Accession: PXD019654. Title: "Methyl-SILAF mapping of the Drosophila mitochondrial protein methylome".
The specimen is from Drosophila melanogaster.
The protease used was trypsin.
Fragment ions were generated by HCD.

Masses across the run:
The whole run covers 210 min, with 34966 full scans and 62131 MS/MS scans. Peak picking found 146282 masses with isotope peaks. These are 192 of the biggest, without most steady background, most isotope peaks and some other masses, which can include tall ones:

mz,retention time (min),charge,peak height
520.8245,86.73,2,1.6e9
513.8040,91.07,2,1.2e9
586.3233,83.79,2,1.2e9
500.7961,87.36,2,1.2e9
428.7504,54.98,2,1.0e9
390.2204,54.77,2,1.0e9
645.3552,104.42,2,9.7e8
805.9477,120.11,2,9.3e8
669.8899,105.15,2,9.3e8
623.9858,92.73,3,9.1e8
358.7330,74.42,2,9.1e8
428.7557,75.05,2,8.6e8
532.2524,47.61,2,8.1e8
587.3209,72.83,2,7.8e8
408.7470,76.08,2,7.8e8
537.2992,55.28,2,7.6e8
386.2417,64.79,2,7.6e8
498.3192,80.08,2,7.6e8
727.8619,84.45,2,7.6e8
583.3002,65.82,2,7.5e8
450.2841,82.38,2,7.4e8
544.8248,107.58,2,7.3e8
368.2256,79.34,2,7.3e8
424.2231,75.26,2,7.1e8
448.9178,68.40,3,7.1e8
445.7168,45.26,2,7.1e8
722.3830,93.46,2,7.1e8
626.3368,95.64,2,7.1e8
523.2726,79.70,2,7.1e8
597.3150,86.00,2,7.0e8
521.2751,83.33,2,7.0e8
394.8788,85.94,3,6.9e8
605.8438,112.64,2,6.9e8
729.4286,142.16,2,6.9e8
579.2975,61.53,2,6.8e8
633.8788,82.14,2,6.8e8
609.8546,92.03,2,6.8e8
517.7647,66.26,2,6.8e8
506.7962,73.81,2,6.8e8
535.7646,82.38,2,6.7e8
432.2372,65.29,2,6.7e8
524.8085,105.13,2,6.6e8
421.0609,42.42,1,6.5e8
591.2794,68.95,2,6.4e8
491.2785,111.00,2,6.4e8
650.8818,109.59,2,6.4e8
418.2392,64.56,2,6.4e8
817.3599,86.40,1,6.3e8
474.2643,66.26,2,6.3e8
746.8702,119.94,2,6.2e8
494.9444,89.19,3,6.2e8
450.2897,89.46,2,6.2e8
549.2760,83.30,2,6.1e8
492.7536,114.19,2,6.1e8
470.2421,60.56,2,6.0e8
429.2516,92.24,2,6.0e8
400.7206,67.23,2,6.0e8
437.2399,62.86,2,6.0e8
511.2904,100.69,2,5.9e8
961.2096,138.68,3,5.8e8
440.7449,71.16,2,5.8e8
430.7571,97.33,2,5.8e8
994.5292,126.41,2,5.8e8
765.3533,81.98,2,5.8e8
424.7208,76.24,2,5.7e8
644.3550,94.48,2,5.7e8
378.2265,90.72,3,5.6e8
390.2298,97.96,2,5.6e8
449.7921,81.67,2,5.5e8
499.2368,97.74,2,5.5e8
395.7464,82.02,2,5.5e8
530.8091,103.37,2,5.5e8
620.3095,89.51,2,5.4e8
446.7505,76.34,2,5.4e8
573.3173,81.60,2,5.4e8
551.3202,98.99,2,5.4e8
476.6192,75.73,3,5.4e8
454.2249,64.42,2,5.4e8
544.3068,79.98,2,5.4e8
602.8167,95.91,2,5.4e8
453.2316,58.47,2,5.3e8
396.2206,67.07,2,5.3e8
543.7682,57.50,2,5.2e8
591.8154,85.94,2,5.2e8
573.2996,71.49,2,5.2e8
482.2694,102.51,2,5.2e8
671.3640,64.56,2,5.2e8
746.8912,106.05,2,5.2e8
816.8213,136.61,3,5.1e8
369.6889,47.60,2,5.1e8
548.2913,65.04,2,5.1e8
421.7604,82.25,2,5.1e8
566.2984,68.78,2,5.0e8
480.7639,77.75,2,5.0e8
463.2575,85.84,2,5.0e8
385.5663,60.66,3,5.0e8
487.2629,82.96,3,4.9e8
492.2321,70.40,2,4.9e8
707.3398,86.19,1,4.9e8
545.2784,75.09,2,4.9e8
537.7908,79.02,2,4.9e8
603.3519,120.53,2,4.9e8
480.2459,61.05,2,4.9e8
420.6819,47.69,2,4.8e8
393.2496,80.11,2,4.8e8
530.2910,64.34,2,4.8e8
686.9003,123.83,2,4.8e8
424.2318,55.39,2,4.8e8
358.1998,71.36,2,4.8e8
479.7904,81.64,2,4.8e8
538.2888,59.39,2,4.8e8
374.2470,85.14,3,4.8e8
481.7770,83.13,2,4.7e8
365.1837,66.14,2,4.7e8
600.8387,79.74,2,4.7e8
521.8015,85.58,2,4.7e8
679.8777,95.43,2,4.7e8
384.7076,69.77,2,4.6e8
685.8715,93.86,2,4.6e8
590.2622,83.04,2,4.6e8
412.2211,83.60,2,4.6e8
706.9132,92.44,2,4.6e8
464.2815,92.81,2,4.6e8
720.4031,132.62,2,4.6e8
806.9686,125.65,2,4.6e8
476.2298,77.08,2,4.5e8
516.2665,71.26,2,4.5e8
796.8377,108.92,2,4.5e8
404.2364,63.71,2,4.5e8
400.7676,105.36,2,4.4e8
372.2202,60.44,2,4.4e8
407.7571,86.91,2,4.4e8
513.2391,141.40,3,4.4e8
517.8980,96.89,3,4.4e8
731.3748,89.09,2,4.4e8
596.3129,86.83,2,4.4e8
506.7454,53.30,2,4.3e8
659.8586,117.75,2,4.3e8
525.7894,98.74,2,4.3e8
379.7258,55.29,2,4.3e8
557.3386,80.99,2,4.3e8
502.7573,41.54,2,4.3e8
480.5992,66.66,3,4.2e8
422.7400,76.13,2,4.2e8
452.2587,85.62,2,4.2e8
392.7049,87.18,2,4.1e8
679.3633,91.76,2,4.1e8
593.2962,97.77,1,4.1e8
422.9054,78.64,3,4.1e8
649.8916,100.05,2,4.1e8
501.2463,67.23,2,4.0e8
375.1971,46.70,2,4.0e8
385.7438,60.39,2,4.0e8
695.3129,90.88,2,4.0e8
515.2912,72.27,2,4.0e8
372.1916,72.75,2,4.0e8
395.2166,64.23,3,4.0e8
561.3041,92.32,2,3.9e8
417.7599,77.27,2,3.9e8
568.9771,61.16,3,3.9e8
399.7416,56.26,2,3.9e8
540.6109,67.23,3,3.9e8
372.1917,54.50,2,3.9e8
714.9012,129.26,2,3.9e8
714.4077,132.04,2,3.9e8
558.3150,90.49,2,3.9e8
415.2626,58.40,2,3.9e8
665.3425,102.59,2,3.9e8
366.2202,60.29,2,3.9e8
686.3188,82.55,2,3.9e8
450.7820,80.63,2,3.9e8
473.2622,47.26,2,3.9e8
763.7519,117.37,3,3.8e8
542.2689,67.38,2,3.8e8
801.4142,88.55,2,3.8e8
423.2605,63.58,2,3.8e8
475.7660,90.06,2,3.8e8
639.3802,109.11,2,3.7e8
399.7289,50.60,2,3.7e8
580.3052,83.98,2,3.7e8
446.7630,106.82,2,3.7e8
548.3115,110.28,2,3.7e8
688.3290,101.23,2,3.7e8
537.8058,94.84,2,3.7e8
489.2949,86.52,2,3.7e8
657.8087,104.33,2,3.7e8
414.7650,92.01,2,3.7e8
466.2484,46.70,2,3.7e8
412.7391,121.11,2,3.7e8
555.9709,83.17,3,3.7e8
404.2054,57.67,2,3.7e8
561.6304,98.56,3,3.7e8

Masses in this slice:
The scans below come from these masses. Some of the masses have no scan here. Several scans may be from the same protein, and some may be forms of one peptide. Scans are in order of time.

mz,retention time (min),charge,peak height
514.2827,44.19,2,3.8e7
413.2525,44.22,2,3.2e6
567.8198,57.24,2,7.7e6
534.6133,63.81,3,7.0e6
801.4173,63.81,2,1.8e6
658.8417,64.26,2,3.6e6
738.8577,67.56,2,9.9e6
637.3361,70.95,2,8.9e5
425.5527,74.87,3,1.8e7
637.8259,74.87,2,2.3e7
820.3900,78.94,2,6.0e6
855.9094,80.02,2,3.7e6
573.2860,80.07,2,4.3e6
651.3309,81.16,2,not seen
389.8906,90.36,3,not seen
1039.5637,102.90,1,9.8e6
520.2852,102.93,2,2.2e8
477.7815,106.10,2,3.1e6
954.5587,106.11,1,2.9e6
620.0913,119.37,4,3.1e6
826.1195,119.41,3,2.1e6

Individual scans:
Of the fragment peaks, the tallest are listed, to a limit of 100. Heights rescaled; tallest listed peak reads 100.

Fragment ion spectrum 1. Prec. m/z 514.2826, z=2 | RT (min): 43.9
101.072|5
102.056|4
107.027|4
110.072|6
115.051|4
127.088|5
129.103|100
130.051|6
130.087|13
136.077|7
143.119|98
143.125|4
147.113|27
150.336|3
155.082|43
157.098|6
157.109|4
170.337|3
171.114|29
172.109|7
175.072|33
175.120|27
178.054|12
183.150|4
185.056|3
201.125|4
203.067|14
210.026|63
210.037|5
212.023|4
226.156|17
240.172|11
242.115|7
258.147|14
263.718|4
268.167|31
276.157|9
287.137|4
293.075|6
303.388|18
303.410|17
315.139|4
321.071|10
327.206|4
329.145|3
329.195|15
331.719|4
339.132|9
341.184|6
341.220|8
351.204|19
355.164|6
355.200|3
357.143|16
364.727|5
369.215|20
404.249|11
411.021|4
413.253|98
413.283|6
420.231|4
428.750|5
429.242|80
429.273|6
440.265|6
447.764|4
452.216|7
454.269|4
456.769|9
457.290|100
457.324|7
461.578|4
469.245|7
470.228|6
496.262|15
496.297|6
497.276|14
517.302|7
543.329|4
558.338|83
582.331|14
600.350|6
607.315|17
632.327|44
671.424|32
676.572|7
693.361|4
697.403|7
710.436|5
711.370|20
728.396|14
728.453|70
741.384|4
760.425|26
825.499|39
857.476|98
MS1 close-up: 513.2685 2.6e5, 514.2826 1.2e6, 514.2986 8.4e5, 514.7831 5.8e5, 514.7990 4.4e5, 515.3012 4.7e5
Possible identities:
1) DSPGLTPGRK	secure
Protein: Medium-chain specific acyl-CoA dehydrogenase, mitochondrial (Mcad, Q9VSA3)
Labelled peaks:
457.29 y4
129.10 y1-H2O
413.25 y8++
558.34 y5
825.50 y8
175.07 a2
671.42 y6
268.17 int PGL
147.11 y1
369.22 int PGLT
357.14 b4
203.07 b2
130.09 y1-NH3
404.25 y8-H2O++
456.77 y9++
339.13 b4-H2O
242.12 int SPG
452.22 b5-H2O
440.27 y4-NH3
470.23 b5
364.73 y7++
710.44 y7-H2O
447.76 y9-H2O++
327.21 y6-H2O++
355.20 int SPGL
329.15 a4
185.06 b2-H2O

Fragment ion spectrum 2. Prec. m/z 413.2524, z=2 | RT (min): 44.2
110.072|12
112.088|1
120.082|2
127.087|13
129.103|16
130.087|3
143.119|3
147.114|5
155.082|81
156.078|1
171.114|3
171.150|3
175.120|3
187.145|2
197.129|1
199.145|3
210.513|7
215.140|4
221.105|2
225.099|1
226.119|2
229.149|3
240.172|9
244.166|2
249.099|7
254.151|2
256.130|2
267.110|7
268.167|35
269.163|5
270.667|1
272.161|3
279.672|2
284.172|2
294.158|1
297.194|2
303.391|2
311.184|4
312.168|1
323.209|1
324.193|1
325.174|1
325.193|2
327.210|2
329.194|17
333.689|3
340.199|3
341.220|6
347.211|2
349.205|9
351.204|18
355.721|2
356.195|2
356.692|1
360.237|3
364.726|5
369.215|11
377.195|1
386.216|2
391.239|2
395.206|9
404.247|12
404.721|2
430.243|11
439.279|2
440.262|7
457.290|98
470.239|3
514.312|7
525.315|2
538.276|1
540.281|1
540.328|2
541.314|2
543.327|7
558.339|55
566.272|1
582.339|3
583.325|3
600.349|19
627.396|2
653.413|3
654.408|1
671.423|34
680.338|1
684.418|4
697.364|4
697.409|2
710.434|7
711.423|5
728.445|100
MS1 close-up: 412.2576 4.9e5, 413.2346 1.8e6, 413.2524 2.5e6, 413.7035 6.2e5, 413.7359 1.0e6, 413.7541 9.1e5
Against scan 1, the neutral mass is about 202.06 Da lighter. The two peak together, so the shorter may have broken off the longer in the ion source. The peaks in common include scan 1's y1, y4, y5, y6 and y7++. Shifted by that mass: that scan's b4 to 155.08 (b2 here), b5 to 268.17 (b3 here).
Possible identities:
1) PGLTPGRK	secure
Protein: Medium-chain specific acyl-CoA dehydrogenase, mitochondrial (Mcad, Q9VSA3)
Labelled peaks:
728.45 y7
457.29 y4
155.08 b2
558.34 y5
268.17 b3
671.42 y6
351.20 b4-H2O
129.10 y1-H2O
127.09 a2
404.25 prec-H2O++
369.22 b4
240.17 a3
710.43 y7-H2O
440.26 y4-NH3
341.22 a4
711.42 y7-NH3
364.73 y7++
147.11 y1
215.14 int LT
311.18 int PGR
171.11 int GL
360.24 y3
340.20 b7++
272.16 int GLT
653.41 y6-H2O
130.09 y1-NH3
229.15 y4++
143.12 int GL-CO
256.13 int TPG
540.33 y5-H2O
187.15 int LT-CO
279.67 y5++
355.72 y7-H2O++
541.31 y5-NH3
439.28 y4-H2O
254.15 int GLT-H2O
327.21 y6-H2O++
112.09 R-NH3 immonium
197.13 int LT-H2O
270.67 y5-H2O++

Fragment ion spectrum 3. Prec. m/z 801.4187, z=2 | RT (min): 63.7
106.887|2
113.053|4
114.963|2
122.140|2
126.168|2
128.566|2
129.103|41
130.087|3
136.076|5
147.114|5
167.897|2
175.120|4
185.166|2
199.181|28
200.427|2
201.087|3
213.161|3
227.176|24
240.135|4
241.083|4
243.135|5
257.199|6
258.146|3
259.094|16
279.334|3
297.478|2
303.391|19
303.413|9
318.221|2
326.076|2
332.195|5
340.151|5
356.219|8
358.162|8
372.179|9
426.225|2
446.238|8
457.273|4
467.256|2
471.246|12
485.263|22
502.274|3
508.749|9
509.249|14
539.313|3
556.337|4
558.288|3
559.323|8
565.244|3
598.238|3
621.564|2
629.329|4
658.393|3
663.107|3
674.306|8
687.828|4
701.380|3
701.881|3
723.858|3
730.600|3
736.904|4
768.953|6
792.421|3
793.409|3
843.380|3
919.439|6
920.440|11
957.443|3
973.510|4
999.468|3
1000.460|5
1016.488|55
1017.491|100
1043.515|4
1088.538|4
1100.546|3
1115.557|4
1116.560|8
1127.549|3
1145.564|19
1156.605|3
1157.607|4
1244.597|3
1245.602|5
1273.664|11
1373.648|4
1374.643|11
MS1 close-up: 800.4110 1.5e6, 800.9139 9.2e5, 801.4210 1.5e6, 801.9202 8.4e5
Possible identities:
1) AEKKGDEWVINGQK	probable
Protein: Medium-chain specific acyl-CoA dehydrogenase, mitochondrial (Mcad, Q9VSA3)
Labelled peaks:
129.10 y1-H2O
1145.56 y10
1273.66 y11
446.24 y4
559.32 y5
332.20 y3
147.11 y1
457.27 b4
1043.52 b9
973.51 y8
1157.61 b10 isotope
629.33 b6
1088.54 y9
792.42 prec-H2O++
1156.61 b10
701.88 y12++ isotope
258.15 y2-NH3
1127.55 y10-H2O
701.38 y12++
201.09 b2
658.39 y6
130.09 y1-NH3

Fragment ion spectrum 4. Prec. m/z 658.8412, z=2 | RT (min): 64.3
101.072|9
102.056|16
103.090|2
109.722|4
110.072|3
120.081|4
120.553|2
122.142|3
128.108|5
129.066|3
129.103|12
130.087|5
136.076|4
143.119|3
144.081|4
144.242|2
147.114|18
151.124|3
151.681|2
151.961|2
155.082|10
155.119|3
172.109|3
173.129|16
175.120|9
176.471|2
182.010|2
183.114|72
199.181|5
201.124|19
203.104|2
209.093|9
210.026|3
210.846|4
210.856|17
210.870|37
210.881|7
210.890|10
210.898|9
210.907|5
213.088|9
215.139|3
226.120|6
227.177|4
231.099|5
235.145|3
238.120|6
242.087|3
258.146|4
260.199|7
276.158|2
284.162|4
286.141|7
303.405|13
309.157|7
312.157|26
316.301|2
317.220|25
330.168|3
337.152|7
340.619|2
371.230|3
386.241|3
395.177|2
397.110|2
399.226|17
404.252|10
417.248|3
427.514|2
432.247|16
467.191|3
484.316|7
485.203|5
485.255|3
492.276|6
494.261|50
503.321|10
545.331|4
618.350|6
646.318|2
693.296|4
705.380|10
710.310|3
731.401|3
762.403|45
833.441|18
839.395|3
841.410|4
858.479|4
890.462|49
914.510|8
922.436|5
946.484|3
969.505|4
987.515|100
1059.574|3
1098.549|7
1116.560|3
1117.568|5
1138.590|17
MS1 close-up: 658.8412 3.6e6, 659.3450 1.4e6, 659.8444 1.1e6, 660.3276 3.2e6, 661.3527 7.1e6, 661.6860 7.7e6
Possible identities:
1) VTEPGAGSDVSGIK	secure
Protein: Medium-chain specific acyl-CoA dehydrogenase, mitochondrial (Mcad, Q9VSA3)
Labelled peaks:
987.52 y11
183.11 b2-H2O
494.26 y11++
890.46 y10
762.40 y8
312.16 b3-H2O
317.22 y3
201.12 b2
147.11 y1
833.44 y9
173.13 a2
102.06 E immonium
129.10 y1-H2O
503.32 y5
155.08 int PG
404.25 y4
705.38 y7
213.09 int TE-H2O
101.07 int GA-CO
1098.55 y12-H2O
260.20 y2
618.35 y6
226.12 int PGA
130.09 y1-NH3
231.10 int TE
485.20 int PGAGSD
969.51 y11-H2O
258.15 int SGI
485.26 y11-H2O++
1116.56 y12
129.07 int GA
386.24 y4-H2O
330.17 b3
203.10 int TE-CO

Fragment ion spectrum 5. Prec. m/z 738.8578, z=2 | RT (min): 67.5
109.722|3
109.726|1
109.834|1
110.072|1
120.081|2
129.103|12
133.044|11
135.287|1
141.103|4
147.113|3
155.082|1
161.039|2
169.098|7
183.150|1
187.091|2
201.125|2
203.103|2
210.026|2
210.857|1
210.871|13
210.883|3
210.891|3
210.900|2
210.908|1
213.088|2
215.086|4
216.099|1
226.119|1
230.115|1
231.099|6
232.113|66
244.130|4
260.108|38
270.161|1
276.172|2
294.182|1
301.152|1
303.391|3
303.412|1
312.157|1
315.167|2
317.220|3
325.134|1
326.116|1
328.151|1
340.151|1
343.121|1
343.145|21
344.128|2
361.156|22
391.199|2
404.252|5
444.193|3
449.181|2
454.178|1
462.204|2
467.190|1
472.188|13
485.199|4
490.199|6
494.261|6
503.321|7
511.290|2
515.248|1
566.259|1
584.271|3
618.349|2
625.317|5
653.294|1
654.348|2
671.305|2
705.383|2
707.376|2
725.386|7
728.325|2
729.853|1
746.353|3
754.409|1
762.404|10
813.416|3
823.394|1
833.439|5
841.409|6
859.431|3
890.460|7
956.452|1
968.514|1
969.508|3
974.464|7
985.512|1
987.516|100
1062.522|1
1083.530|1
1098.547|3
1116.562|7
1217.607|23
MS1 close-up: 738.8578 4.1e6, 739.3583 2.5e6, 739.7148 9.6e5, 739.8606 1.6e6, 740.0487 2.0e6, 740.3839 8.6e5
Relative to scan 4, this peptide measures about 160.03 Da heavier. Recurring here: that scan's y6, y7, y8, y9, y10, y11, y11++ and y12. Moved by the same mass: scan 4's b2 to 361.16 (b3 here), b3 to 490.20 (b4 here).
Possible identities:
1) C[Carbamidomethyl]VTEPGAGSDVSGIK	secure
Protein: Medium-chain specific acyl-CoA dehydrogenase, mitochondrial (Mcad, Q9VSA3)
Labelled peaks:
987.52 y11
232.11 a2
260.11 b2
1217.61 y13
361.16 b3
343.15 b3-H2O
472.19 b4-H2O
129.10 y1-H2O
133.04 a1
762.40 y8
503.32 y5
890.46 y10
1116.56 y12
490.20 b4
494.26 y11++
231.10 int TE
404.25 y4
833.44 y9
244.13 int VSG
485.20 int PGAGSD
1098.55 y12-H2O
147.11 y1
969.51 y11-H2O
317.22 y3
462.20 a4
213.09 int TE-H2O
705.38 y7
203.10 int TE-CO
618.35 y6
201.13 int VT
216.10 int AGS
729.85 prec-H2O++
226.12 int PGA
155.08 int PG
328.15 int TEP

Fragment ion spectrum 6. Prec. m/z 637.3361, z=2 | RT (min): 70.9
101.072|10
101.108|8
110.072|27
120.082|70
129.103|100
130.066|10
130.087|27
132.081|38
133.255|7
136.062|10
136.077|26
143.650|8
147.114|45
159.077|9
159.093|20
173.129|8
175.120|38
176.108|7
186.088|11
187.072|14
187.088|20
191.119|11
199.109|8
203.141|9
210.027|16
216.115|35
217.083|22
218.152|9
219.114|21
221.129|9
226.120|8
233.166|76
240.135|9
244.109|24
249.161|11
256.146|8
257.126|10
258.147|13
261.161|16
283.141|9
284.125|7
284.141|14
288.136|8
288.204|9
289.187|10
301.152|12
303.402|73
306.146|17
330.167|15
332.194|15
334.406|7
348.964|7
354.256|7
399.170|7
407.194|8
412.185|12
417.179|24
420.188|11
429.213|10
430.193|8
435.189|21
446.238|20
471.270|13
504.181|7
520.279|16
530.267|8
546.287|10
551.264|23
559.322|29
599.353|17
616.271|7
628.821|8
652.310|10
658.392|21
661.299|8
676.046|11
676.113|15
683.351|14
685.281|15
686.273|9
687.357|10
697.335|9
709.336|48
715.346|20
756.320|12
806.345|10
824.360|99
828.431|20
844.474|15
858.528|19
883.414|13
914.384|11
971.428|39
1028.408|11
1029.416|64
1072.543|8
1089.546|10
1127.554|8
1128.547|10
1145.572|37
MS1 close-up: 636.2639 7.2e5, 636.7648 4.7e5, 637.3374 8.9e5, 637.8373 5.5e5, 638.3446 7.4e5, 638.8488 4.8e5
Relative to scan 3, this peptide measures about 328.17 Da lighter. Shared peaks include scan 3's y1, y3, y4, y5, y6 and y10. Shifted by that mass: scan 3's b9 to 715.35 (b6 here), b10 to 828.43 (b7 here).
Possible identities:
1) KGDEWVINGQK	secure
Protein: Medium-chain specific acyl-CoA dehydrogenase, mitochondrial (Mcad, Q9VSA3)
Labelled peaks:
129.10 y1-H2O
147.11 y1
1145.57 y10
559.32 y5
130.09 y1-NH3
658.39 y6
446.24 y4
828.43 b7
159.09 W immonium
715.35 b6
332.19 y3
844.47 y7
258.15 y2-NH3
301.15 b3
412.19 b4-H2O
1128.55 y10-NH3
429.21 y4-NH3
101.07 Q immonium
697.34 b6-H2O
283.14 b3-H2O
430.19 b4
1127.55 b10
101.11 a1
628.82 prec-NH3++
284.13 b3-NH3
616.27 b5

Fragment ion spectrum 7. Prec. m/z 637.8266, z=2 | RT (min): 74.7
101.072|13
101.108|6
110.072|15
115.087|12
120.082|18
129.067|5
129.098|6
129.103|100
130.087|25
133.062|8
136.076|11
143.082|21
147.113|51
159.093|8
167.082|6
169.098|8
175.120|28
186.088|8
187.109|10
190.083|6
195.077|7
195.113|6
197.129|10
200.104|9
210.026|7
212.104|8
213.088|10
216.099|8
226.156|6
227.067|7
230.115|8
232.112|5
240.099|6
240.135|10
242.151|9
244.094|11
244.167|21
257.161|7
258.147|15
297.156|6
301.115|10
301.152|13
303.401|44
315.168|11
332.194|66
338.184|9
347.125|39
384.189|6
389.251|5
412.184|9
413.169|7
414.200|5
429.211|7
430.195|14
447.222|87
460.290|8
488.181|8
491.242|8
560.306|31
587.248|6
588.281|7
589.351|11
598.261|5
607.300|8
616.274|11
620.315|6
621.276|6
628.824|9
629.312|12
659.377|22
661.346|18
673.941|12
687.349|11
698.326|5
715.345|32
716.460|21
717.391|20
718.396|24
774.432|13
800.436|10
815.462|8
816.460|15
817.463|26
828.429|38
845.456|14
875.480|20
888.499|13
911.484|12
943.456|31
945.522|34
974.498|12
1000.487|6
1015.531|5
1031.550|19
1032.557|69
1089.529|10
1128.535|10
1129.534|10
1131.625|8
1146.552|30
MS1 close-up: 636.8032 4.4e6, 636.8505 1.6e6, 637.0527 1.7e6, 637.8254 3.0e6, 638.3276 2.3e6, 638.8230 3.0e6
Against scan 6, this peptide measures about 0.98 Da heavier. Shared peaks include scan 6's b3, b4, b5, b6, b7, y1 and y3. Shifted by that mass: scan 6's b10 to 1128.54, y4 to 447.22, y5 to 560.31, y6 to 659.38, y7 to 845.46.
Possible identities:
1) KGDEWVIN[Deamidated]GQK	secure
Protein: Medium-chain specific acyl-CoA dehydrogenase, mitochondrial (Mcad, Q9VSA3)
Labelled peaks:
129.10 y1-H2O
447.22 y4
332.19 y3
147.11 y1
828.43 b7
715.35 b6
560.31 y5
943.46 b8
1146.55 y10
130.09 y1-NH3
659.38 y6
258.15 y2-NH3
430.20 b4
845.46 y7
101.07 Q immonium
301.15 b3
974.50 y8
629.31 prec-NH3++
315.17 y3-NH3
616.27 b5
687.35 a6
1129.53 b10 isotope
1089.53 y9
301.12 int N[Deamidated]GQ
1128.54 b10
800.44 a7
628.82 prec-H2O++
412.18 b4-H2O
488.18 int GDEW
169.10 b2-NH3
159.09 W immonium
429.21 y4-H2O
413.17 b4-NH3
588.28 a5
257.16 y2-H2O
101.11 a1
414.20 int IN[Deamidated]GQ
598.26 b5-H2O

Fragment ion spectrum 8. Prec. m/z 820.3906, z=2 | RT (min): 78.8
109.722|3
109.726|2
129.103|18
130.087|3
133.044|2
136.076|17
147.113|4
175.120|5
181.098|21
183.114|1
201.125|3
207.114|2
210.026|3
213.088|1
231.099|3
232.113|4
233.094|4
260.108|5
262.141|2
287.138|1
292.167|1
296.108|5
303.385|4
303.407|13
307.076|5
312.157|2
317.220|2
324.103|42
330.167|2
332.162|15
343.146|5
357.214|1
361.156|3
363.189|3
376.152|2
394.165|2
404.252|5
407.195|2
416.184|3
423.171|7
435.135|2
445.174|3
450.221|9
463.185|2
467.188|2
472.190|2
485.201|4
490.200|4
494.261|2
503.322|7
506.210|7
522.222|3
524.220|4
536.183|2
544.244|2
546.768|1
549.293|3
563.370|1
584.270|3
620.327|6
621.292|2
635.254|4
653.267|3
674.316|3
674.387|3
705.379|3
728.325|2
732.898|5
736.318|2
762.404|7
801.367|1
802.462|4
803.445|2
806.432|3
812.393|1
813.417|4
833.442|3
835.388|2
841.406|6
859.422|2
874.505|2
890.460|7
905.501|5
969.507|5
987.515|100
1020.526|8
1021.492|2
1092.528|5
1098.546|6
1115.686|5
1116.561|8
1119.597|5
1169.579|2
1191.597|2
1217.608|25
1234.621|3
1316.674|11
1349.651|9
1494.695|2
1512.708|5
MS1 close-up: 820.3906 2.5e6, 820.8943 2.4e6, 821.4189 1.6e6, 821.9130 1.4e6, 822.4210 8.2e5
Against scan 5, this peptide measures about 163.07 Da heavier. The peaks in common include scan 5's y7, y8, y9, y10, y11, y11++, y12 and y13. Shifted by that mass: scan 5's b2 to 423.17 (b3 here), b3 to 524.22 (b4 here), b4 to 653.27 (b5 here).
Possible identities:
1) YC[Carbamidomethyl]VTEPGAGSDVSGIK	secure
Protein: Medium-chain specific acyl-CoA dehydrogenase, mitochondrial (Mcad, Q9VSA3)
Labelled peaks:
987.52 y11
324.10 b2
1217.61 y13
129.10 y1-H2O
136.08 Y immonium
1316.67 y14
1116.56 y12
423.17 b3
762.40 y8
890.46 y10
503.32 y5
506.21 b4-H2O
1098.55 y12-H2O
343.15 int C[Carbamidomethyl]VT-H2O
969.51 y11-H2O
404.25 y4
260.11 int C[Carbamidomethyl]V
296.11 a2
490.20 int C[Carbamidomethyl]VTE
524.22 b4
635.25 b5-H2O
147.11 y1
232.11 int C[Carbamidomethyl]V-CO
485.20 int PGAGSD
833.44 y9
653.27 b5
361.16 int C[Carbamidomethyl]VT
130.09 y1-NH3
201.13 int VT
231.10 int TE
705.38 y7
330.17 int VTE
133.04 C(cam) immonium
312.16 int VTE-H2O
317.22 y3
494.26 y11++
357.21 int VSGI
183.11 int VT-H2O
213.09 int TE-H2O

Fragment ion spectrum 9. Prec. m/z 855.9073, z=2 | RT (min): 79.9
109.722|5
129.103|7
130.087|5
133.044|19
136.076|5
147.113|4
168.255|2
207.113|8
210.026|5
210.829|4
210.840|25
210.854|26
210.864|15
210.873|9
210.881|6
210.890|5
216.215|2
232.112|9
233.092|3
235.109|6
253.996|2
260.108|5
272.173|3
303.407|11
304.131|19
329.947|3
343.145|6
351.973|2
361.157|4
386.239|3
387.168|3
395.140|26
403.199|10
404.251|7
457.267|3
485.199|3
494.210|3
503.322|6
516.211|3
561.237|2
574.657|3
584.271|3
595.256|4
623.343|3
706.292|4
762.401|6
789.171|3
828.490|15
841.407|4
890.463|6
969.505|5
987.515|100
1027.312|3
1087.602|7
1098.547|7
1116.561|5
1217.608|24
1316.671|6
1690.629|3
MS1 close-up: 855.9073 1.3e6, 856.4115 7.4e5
Against scan 8, the neutral mass is about 71.03 Da heavier. The peaks in common include scan 8's y4, y5, y8, y10, y11, y12, y13 and y14. Shifted by that mass: that scan's b2 to 395.14 (b3 here), b3 to 494.21 (b4 here), b4 to 595.26 (b5 here).
Possible identities:
1) AYC[Carbamidomethyl]VTEPGAGSDVSGIK	secure
Protein: Medium-chain specific acyl-CoA dehydrogenase, mitochondrial (Mcad, Q9VSA3)
Labelled peaks:
987.52 y11
395.14 b3
1217.61 y13
133.04 C(cam) immonium
232.11 int C[Carbamidomethyl]V-CO
207.11 a2
404.25 y4
1098.55 y12-H2O
129.10 y1-H2O
503.32 y5
235.11 b2
343.15 int C[Carbamidomethyl]VT-H2O
890.46 y10
1316.67 y14
762.40 y8
130.09 y1-NH3
136.08 Y immonium
969.51 y11-H2O
1116.56 y12
260.11 int C[Carbamidomethyl]V
595.26 b5
147.11 y1
706.29 b6-H2O
361.16 int C[Carbamidomethyl]VT
494.21 b4
485.20 int PGAGSD
386.24 y4-H2O

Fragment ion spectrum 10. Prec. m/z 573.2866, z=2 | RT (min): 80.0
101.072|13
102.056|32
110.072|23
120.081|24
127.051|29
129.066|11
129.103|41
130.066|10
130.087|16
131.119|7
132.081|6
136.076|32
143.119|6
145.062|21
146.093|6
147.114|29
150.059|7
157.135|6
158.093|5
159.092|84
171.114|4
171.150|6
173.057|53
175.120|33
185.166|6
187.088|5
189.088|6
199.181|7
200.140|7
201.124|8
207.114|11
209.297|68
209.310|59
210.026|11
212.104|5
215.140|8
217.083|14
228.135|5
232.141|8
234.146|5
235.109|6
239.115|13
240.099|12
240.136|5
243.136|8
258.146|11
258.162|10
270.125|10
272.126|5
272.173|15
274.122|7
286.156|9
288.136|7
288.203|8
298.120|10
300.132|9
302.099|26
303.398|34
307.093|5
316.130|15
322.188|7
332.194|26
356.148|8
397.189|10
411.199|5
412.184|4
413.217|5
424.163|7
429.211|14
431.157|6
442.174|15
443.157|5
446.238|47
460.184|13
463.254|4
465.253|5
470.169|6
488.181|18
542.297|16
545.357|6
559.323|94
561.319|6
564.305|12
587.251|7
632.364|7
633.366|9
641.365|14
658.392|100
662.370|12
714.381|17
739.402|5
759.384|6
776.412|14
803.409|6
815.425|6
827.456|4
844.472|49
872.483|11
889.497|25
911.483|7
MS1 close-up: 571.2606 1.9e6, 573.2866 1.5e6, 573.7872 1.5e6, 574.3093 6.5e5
Relative to scan 6, the neutral mass is about 128.10 Da lighter. Recurring here: that scan's y1, y3, y4, y5, y6 and y7. Moved by the same mass: that scan's b3 to 173.06 (b2 here), b4 to 302.10 (b3 here), b5 to 488.18 (b4 here), b6 to 587.25 (b5 here).
Possible identities:
1) GDEWVINGQK	secure
Protein: Medium-chain specific acyl-CoA dehydrogenase, mitochondrial (Mcad, Q9VSA3)
Labelled peaks:
658.39 y6
559.32 y5
159.09 W immonium
173.06 b2
844.47 y7
446.24 y4
129.10 y1-H2O
102.06 E immonium
147.11 y1
332.19 y3
302.10 b3
145.06 a2
488.18 b4
542.30 y5-NH3
130.09 y1-NH3
429.21 y4-NH3
641.37 y6-NH3
101.07 Q immonium
460.18 a4
258.15 y2-NH3
300.13 int NGQ
587.25 b5
470.17 b4-H2O
431.16 int DEW
413.22 int INGQ

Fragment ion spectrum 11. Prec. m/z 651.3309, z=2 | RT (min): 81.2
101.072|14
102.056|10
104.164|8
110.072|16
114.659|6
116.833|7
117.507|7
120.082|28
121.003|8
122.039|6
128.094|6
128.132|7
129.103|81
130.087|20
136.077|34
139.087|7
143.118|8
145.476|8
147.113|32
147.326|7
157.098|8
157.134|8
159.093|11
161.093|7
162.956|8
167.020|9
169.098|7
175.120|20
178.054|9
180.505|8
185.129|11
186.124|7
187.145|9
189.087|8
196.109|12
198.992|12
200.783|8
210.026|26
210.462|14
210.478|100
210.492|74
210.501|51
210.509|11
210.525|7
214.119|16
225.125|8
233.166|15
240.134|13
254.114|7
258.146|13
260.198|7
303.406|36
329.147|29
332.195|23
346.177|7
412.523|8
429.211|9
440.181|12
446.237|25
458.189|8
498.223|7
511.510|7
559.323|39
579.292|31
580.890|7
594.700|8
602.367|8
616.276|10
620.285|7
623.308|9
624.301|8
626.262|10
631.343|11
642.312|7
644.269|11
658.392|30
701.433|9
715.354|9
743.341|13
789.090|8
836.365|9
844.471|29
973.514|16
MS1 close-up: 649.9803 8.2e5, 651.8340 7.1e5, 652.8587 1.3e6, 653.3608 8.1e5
Compared with scan 6, this peptide measures about 27.99 Da heavier. Recurring here: scan 6's y1, y3, y4, y5, y6 and y7. Moved by the same mass: that scan's b3 to 329.15, b4 to 458.19, b5 to 644.27, b6 to 743.34.
Possible identities:
1) [Formyl]-KGDEWVINGQK	probable
2) K[Formyl]GDEWVINGQK	outside chance
Protein: Medium-chain specific acyl-CoA dehydrogenase, mitochondrial (Mcad, Q9VSA3)
Labelled peaks for the first candidate:
129.10 a1
559.32 y5
147.11 y1
658.39 y6
329.15 b3
844.47 y7
446.24 y4
332.20 y3
130.09 y1-NH3
214.12 b2
973.51 y8
101.07 Q immonium
743.34 b6
258.15 y2-NH3
196.11 b2-H2O
440.18 b4-H2O
644.27 b5
159.09 W immonium
616.28 a5
626.26 b5-H2O
102.06 E immonium
429.21 y4-NH3
157.10 b1
458.19 b4
186.12 a2

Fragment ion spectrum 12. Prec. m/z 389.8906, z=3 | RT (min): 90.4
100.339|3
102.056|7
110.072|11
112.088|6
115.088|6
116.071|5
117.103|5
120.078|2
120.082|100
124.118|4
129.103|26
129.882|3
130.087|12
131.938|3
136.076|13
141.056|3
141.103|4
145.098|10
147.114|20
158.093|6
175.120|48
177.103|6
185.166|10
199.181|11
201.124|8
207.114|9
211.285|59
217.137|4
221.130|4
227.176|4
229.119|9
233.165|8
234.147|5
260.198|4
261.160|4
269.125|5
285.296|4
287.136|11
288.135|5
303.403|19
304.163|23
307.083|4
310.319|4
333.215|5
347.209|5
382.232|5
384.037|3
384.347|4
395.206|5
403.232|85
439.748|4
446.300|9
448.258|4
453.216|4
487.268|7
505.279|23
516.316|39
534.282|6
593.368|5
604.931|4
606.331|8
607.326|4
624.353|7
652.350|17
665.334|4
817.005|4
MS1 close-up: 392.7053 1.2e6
Possible identities:
1) KAFTGFIVER	secure
Protein: Medium-chain specific acyl-CoA dehydrogenase, mitochondrial (Mcad, Q9VSA3)
Labelled peaks:
120.08 F immonium
403.23 y3
175.12 y1
516.32 y4
505.28 b5
304.16 y2
652.35 b6
287.14 y2-NH3
229.12 int VE
201.12 int VE-CO
233.17 int FI-CO
487.27 b5-H2O
102.06 E immonium
624.35 a6
158.09 y1-NH3
112.09 R-NH3 immonium
347.21 b3
261.16 int FI
453.22 int FTGF
448.26 b4

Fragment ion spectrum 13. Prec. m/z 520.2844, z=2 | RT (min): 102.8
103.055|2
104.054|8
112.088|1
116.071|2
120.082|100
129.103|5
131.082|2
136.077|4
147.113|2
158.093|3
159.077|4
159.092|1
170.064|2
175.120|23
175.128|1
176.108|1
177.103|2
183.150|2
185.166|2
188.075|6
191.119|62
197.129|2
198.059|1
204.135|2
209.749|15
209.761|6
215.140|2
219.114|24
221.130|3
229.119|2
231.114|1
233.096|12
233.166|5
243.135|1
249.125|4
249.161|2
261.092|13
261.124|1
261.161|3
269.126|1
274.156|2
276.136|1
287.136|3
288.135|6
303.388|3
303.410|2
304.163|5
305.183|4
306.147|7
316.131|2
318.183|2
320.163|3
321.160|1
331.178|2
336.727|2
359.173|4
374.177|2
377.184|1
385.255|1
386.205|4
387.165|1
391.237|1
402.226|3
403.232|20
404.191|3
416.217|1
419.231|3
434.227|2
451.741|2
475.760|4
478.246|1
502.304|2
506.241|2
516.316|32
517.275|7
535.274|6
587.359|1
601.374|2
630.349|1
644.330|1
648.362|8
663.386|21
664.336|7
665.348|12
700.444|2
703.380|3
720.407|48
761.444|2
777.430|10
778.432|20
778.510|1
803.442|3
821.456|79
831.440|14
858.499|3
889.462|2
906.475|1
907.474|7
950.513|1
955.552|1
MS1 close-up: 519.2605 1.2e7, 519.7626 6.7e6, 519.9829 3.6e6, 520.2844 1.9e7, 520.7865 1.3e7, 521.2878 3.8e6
Relative to scan 12, the neutral mass is about 128.10 Da lighter. The peaks in common include that scan's y1, y2, y3 and y4. Moved by the same mass: that scan's b3 to 219.11 (b2 here), b4 to 320.16 (b3 here), b5 to 377.18 (b4 here).
Possible identities:
1) AFTGFIVER	secure
Protein: Medium-chain specific acyl-CoA dehydrogenase, mitochondrial (Mcad, Q9VSA3)
Labelled peaks:
120.08 F immonium
821.46 y7
191.12 a2
720.41 y6
516.32 y4
219.11 b2
175.12 y1
663.39 y5
403.23 y3
306.15 int FTG
288.14 int FTG-H2O
304.16 y2
233.17 int FI-CO
386.21 y3-NH3
475.76 y8-H2O++
249.13 int FT
359.17 b4-H2O
159.08 int TG
261.16 int FI
803.44 y7-H2O
402.23 y7-H2O++
320.16 b3
419.23 int TGFI
158.09 y1-NH3
287.14 y2-NH3
221.13 int FT-CO
703.38 y6-NH3
318.18 int GFI
506.24 b5-H2O
229.12 int VE
131.08 int TG-CO
377.18 b4
231.11 int FT-H2O
112.09 R-NH3 immonium
950.51 y8-H2O
Probable co-eluting peptide: IYKVVPPILTETGK (3+, m/z 519.98): y1 147.11, y2 204.14, y3 305.18, y4 434.23, y5 535.27, y6 648.36, b6 700.44, y7 761.44, y8 858.50, y9 955.55

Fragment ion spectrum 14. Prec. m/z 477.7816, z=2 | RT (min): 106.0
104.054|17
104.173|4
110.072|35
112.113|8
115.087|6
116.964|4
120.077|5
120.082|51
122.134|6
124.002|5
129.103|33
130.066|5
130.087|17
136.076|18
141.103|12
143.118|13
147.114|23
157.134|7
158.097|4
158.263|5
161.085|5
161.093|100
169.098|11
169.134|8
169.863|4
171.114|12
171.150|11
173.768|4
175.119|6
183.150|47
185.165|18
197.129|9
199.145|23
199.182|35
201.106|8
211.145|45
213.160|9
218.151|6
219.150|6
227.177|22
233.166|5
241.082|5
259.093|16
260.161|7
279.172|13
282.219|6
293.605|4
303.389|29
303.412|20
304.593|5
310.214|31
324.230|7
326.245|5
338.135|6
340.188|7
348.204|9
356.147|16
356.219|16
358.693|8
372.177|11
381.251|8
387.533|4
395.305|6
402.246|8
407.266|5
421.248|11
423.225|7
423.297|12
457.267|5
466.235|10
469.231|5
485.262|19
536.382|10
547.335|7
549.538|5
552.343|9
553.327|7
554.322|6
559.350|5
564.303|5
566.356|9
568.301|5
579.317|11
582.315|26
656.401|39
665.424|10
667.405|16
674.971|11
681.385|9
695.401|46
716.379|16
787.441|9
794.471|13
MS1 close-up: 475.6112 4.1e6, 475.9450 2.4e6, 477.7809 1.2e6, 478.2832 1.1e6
Possible identities:
1) LLEEPLVAA	secure
Protein: Medium-chain specific acyl-CoA dehydrogenase, mitochondrial (Mcad, Q9VSA3)
Labelled peaks:
161.09 y2
695.40 b6
199.18 a2
310.21 int PLV
582.32 b5
227.18 b2
485.26 b4
667.41 a6
356.15 int EEP
356.22 b3
794.47 b7
372.18 int LEE
381.25 int PLVA
340.19 int EPL
260.16 y3
338.14 int EEP-H2O
554.32 a5
457.27 a4
564.30 b5-H2O
469.23 int LEEP

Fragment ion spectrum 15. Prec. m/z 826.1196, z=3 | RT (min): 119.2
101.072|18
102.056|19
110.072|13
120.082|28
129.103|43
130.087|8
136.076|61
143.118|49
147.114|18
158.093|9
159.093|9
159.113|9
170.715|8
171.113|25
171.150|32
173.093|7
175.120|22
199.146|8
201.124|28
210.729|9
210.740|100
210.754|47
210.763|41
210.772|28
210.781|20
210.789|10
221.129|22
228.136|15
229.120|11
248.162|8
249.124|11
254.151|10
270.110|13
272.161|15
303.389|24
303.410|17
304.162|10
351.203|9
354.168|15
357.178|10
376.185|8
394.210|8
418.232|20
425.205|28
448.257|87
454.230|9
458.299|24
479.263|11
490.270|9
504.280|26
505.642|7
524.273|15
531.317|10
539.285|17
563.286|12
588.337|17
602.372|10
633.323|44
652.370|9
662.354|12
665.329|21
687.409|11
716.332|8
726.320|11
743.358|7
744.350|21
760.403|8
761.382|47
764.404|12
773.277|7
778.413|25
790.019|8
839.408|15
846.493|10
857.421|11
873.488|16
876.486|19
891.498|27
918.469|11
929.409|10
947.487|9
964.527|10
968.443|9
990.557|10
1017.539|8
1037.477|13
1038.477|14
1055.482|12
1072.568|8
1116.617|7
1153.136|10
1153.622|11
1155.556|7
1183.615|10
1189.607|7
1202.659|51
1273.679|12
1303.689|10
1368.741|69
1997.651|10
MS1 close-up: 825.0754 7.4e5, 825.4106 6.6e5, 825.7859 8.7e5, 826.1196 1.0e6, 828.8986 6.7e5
Possible identities:
1) GITFEDVRVPKENVLIGEGAGFK isolated at M+1	secure
Protein: Medium-chain specific acyl-CoA dehydrogenase, mitochondrial (Mcad, Q9VSA3)
Labelled peaks:
143.12 a2
761.38 y8-NH3
129.10 y1-H2O
120.08 F immonium
891.50 y9
171.11 b2
778.41 y8
744.35 b7-H2O
665.33 y7
102.06 E immonium
147.11 y1
873.49 y9-H2O
272.16 b3
479.26 y5
918.47 b8
254.15 b3-H2O
357.18 int IGEG
964.53 y18++
990.56 y10
351.20 y3
130.09 y1-NH3
760.40 y8-H2O
1017.54 b9

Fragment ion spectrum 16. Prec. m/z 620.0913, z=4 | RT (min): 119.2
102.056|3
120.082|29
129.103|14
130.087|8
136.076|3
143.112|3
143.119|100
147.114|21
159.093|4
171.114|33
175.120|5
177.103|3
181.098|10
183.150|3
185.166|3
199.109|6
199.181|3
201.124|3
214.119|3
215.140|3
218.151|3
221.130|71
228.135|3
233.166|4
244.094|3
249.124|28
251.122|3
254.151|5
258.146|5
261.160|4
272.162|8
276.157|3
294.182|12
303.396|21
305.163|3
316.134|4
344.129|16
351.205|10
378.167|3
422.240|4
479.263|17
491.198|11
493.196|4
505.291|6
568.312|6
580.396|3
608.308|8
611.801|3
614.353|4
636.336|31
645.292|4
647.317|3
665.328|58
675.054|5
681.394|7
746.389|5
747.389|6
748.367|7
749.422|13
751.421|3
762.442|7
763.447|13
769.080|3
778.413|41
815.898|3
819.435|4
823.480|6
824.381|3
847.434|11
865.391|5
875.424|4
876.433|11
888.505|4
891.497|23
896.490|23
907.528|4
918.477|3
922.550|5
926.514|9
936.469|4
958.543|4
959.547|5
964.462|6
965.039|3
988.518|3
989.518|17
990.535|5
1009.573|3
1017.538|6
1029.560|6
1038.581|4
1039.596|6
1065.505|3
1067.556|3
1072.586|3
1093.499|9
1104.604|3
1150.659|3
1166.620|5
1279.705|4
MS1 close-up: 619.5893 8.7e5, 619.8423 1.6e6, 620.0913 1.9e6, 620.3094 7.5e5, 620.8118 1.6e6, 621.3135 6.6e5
Possible identities:
1) GITFEDVRVPKENVLIGEGAGFK isolated at M+2	probable
2) GITFEDVRVPKEN[Deamidated]VLIGEGAGFK isolated at M+1	outside chance
Protein: Medium-chain specific acyl-CoA dehydrogenase, mitochondrial (Mcad, Q9VSA3)
Labelled peaks for the first candidate:
143.12 a2
221.13 int TF-CO
665.33 y7
778.41 y8
171.11 b2
120.08 F immonium
249.12 int TF
891.50 y9
147.11 y1
479.26 y5
129.10 y1-H2O
294.18 y2
351.21 y3
130.09 y1-NH3
272.16 b3
608.31 y6
681.39 int PKENVL
1017.54 b9
568.31 int PKENV
990.54 b18-NH3++
258.15 int KE
254.15 b3-H2O
422.24 y4
493.20 int TFED
645.29 b6-H2O
378.17 int TFE
918.48 b8
244.09 int EN
647.32 y7-H2O
214.12 int NV
102.06 E immonium
1104.60 y11
215.14 int IT
769.08 y21+++

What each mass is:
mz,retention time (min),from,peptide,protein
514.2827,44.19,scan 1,DSPGLTPGRK,Mcad
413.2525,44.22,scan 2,PGLTPGRK,Mcad
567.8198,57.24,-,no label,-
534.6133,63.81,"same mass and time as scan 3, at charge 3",AEKKGDEWVINGQK,Mcad
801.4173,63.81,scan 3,AEKKGDEWVINGQK,Mcad
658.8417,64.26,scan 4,VTEPGAGSDVSGIK,Mcad
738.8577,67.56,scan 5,C[Carbamidomethyl]VTEPGAGSDVSGIK,Mcad
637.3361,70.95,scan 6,KGDEWVINGQK,Mcad
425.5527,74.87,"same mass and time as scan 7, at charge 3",KGDEWVIN[Deamidated]GQK,Mcad
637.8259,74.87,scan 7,KGDEWVIN[Deamidated]GQK,Mcad
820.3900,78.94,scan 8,YC[Carbamidomethyl]VTEPGAGSDVSGIK,Mcad
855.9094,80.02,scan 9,AYC[Carbamidomethyl]VTEPGAGSDVSGIK,Mcad
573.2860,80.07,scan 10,GDEWVINGQK,Mcad
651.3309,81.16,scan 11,[Formyl]-KGDEWVINGQK (site uncertain),Mcad
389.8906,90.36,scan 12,KAFTGFIVER,Mcad
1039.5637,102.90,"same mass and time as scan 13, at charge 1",AFTGFIVER,Mcad
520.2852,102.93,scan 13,AFTGFIVER,Mcad
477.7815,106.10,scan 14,LLEEPLVAA,Mcad
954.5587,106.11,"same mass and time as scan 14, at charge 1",LLEEPLVAA,Mcad
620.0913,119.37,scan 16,GITFEDVRVPKENVLIGEGAGFK isolated at M+2,Mcad
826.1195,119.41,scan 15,GITFEDVRVPKENVLIGEGAGFK isolated at M+1,Mcad

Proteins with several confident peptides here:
- Scans 1, 2, 3, 4, 5, 6, 7, 8, 9, 10, 11, 12, 13, 14, 15 and 16: 13 peptides of Medium-chain specific acyl-CoA dehydrogenase, mitochondrial (Mcad, Q9VSA3). These scans cover residues 145-169, 172-185, 213-232 and 245-267 of its 419 residues.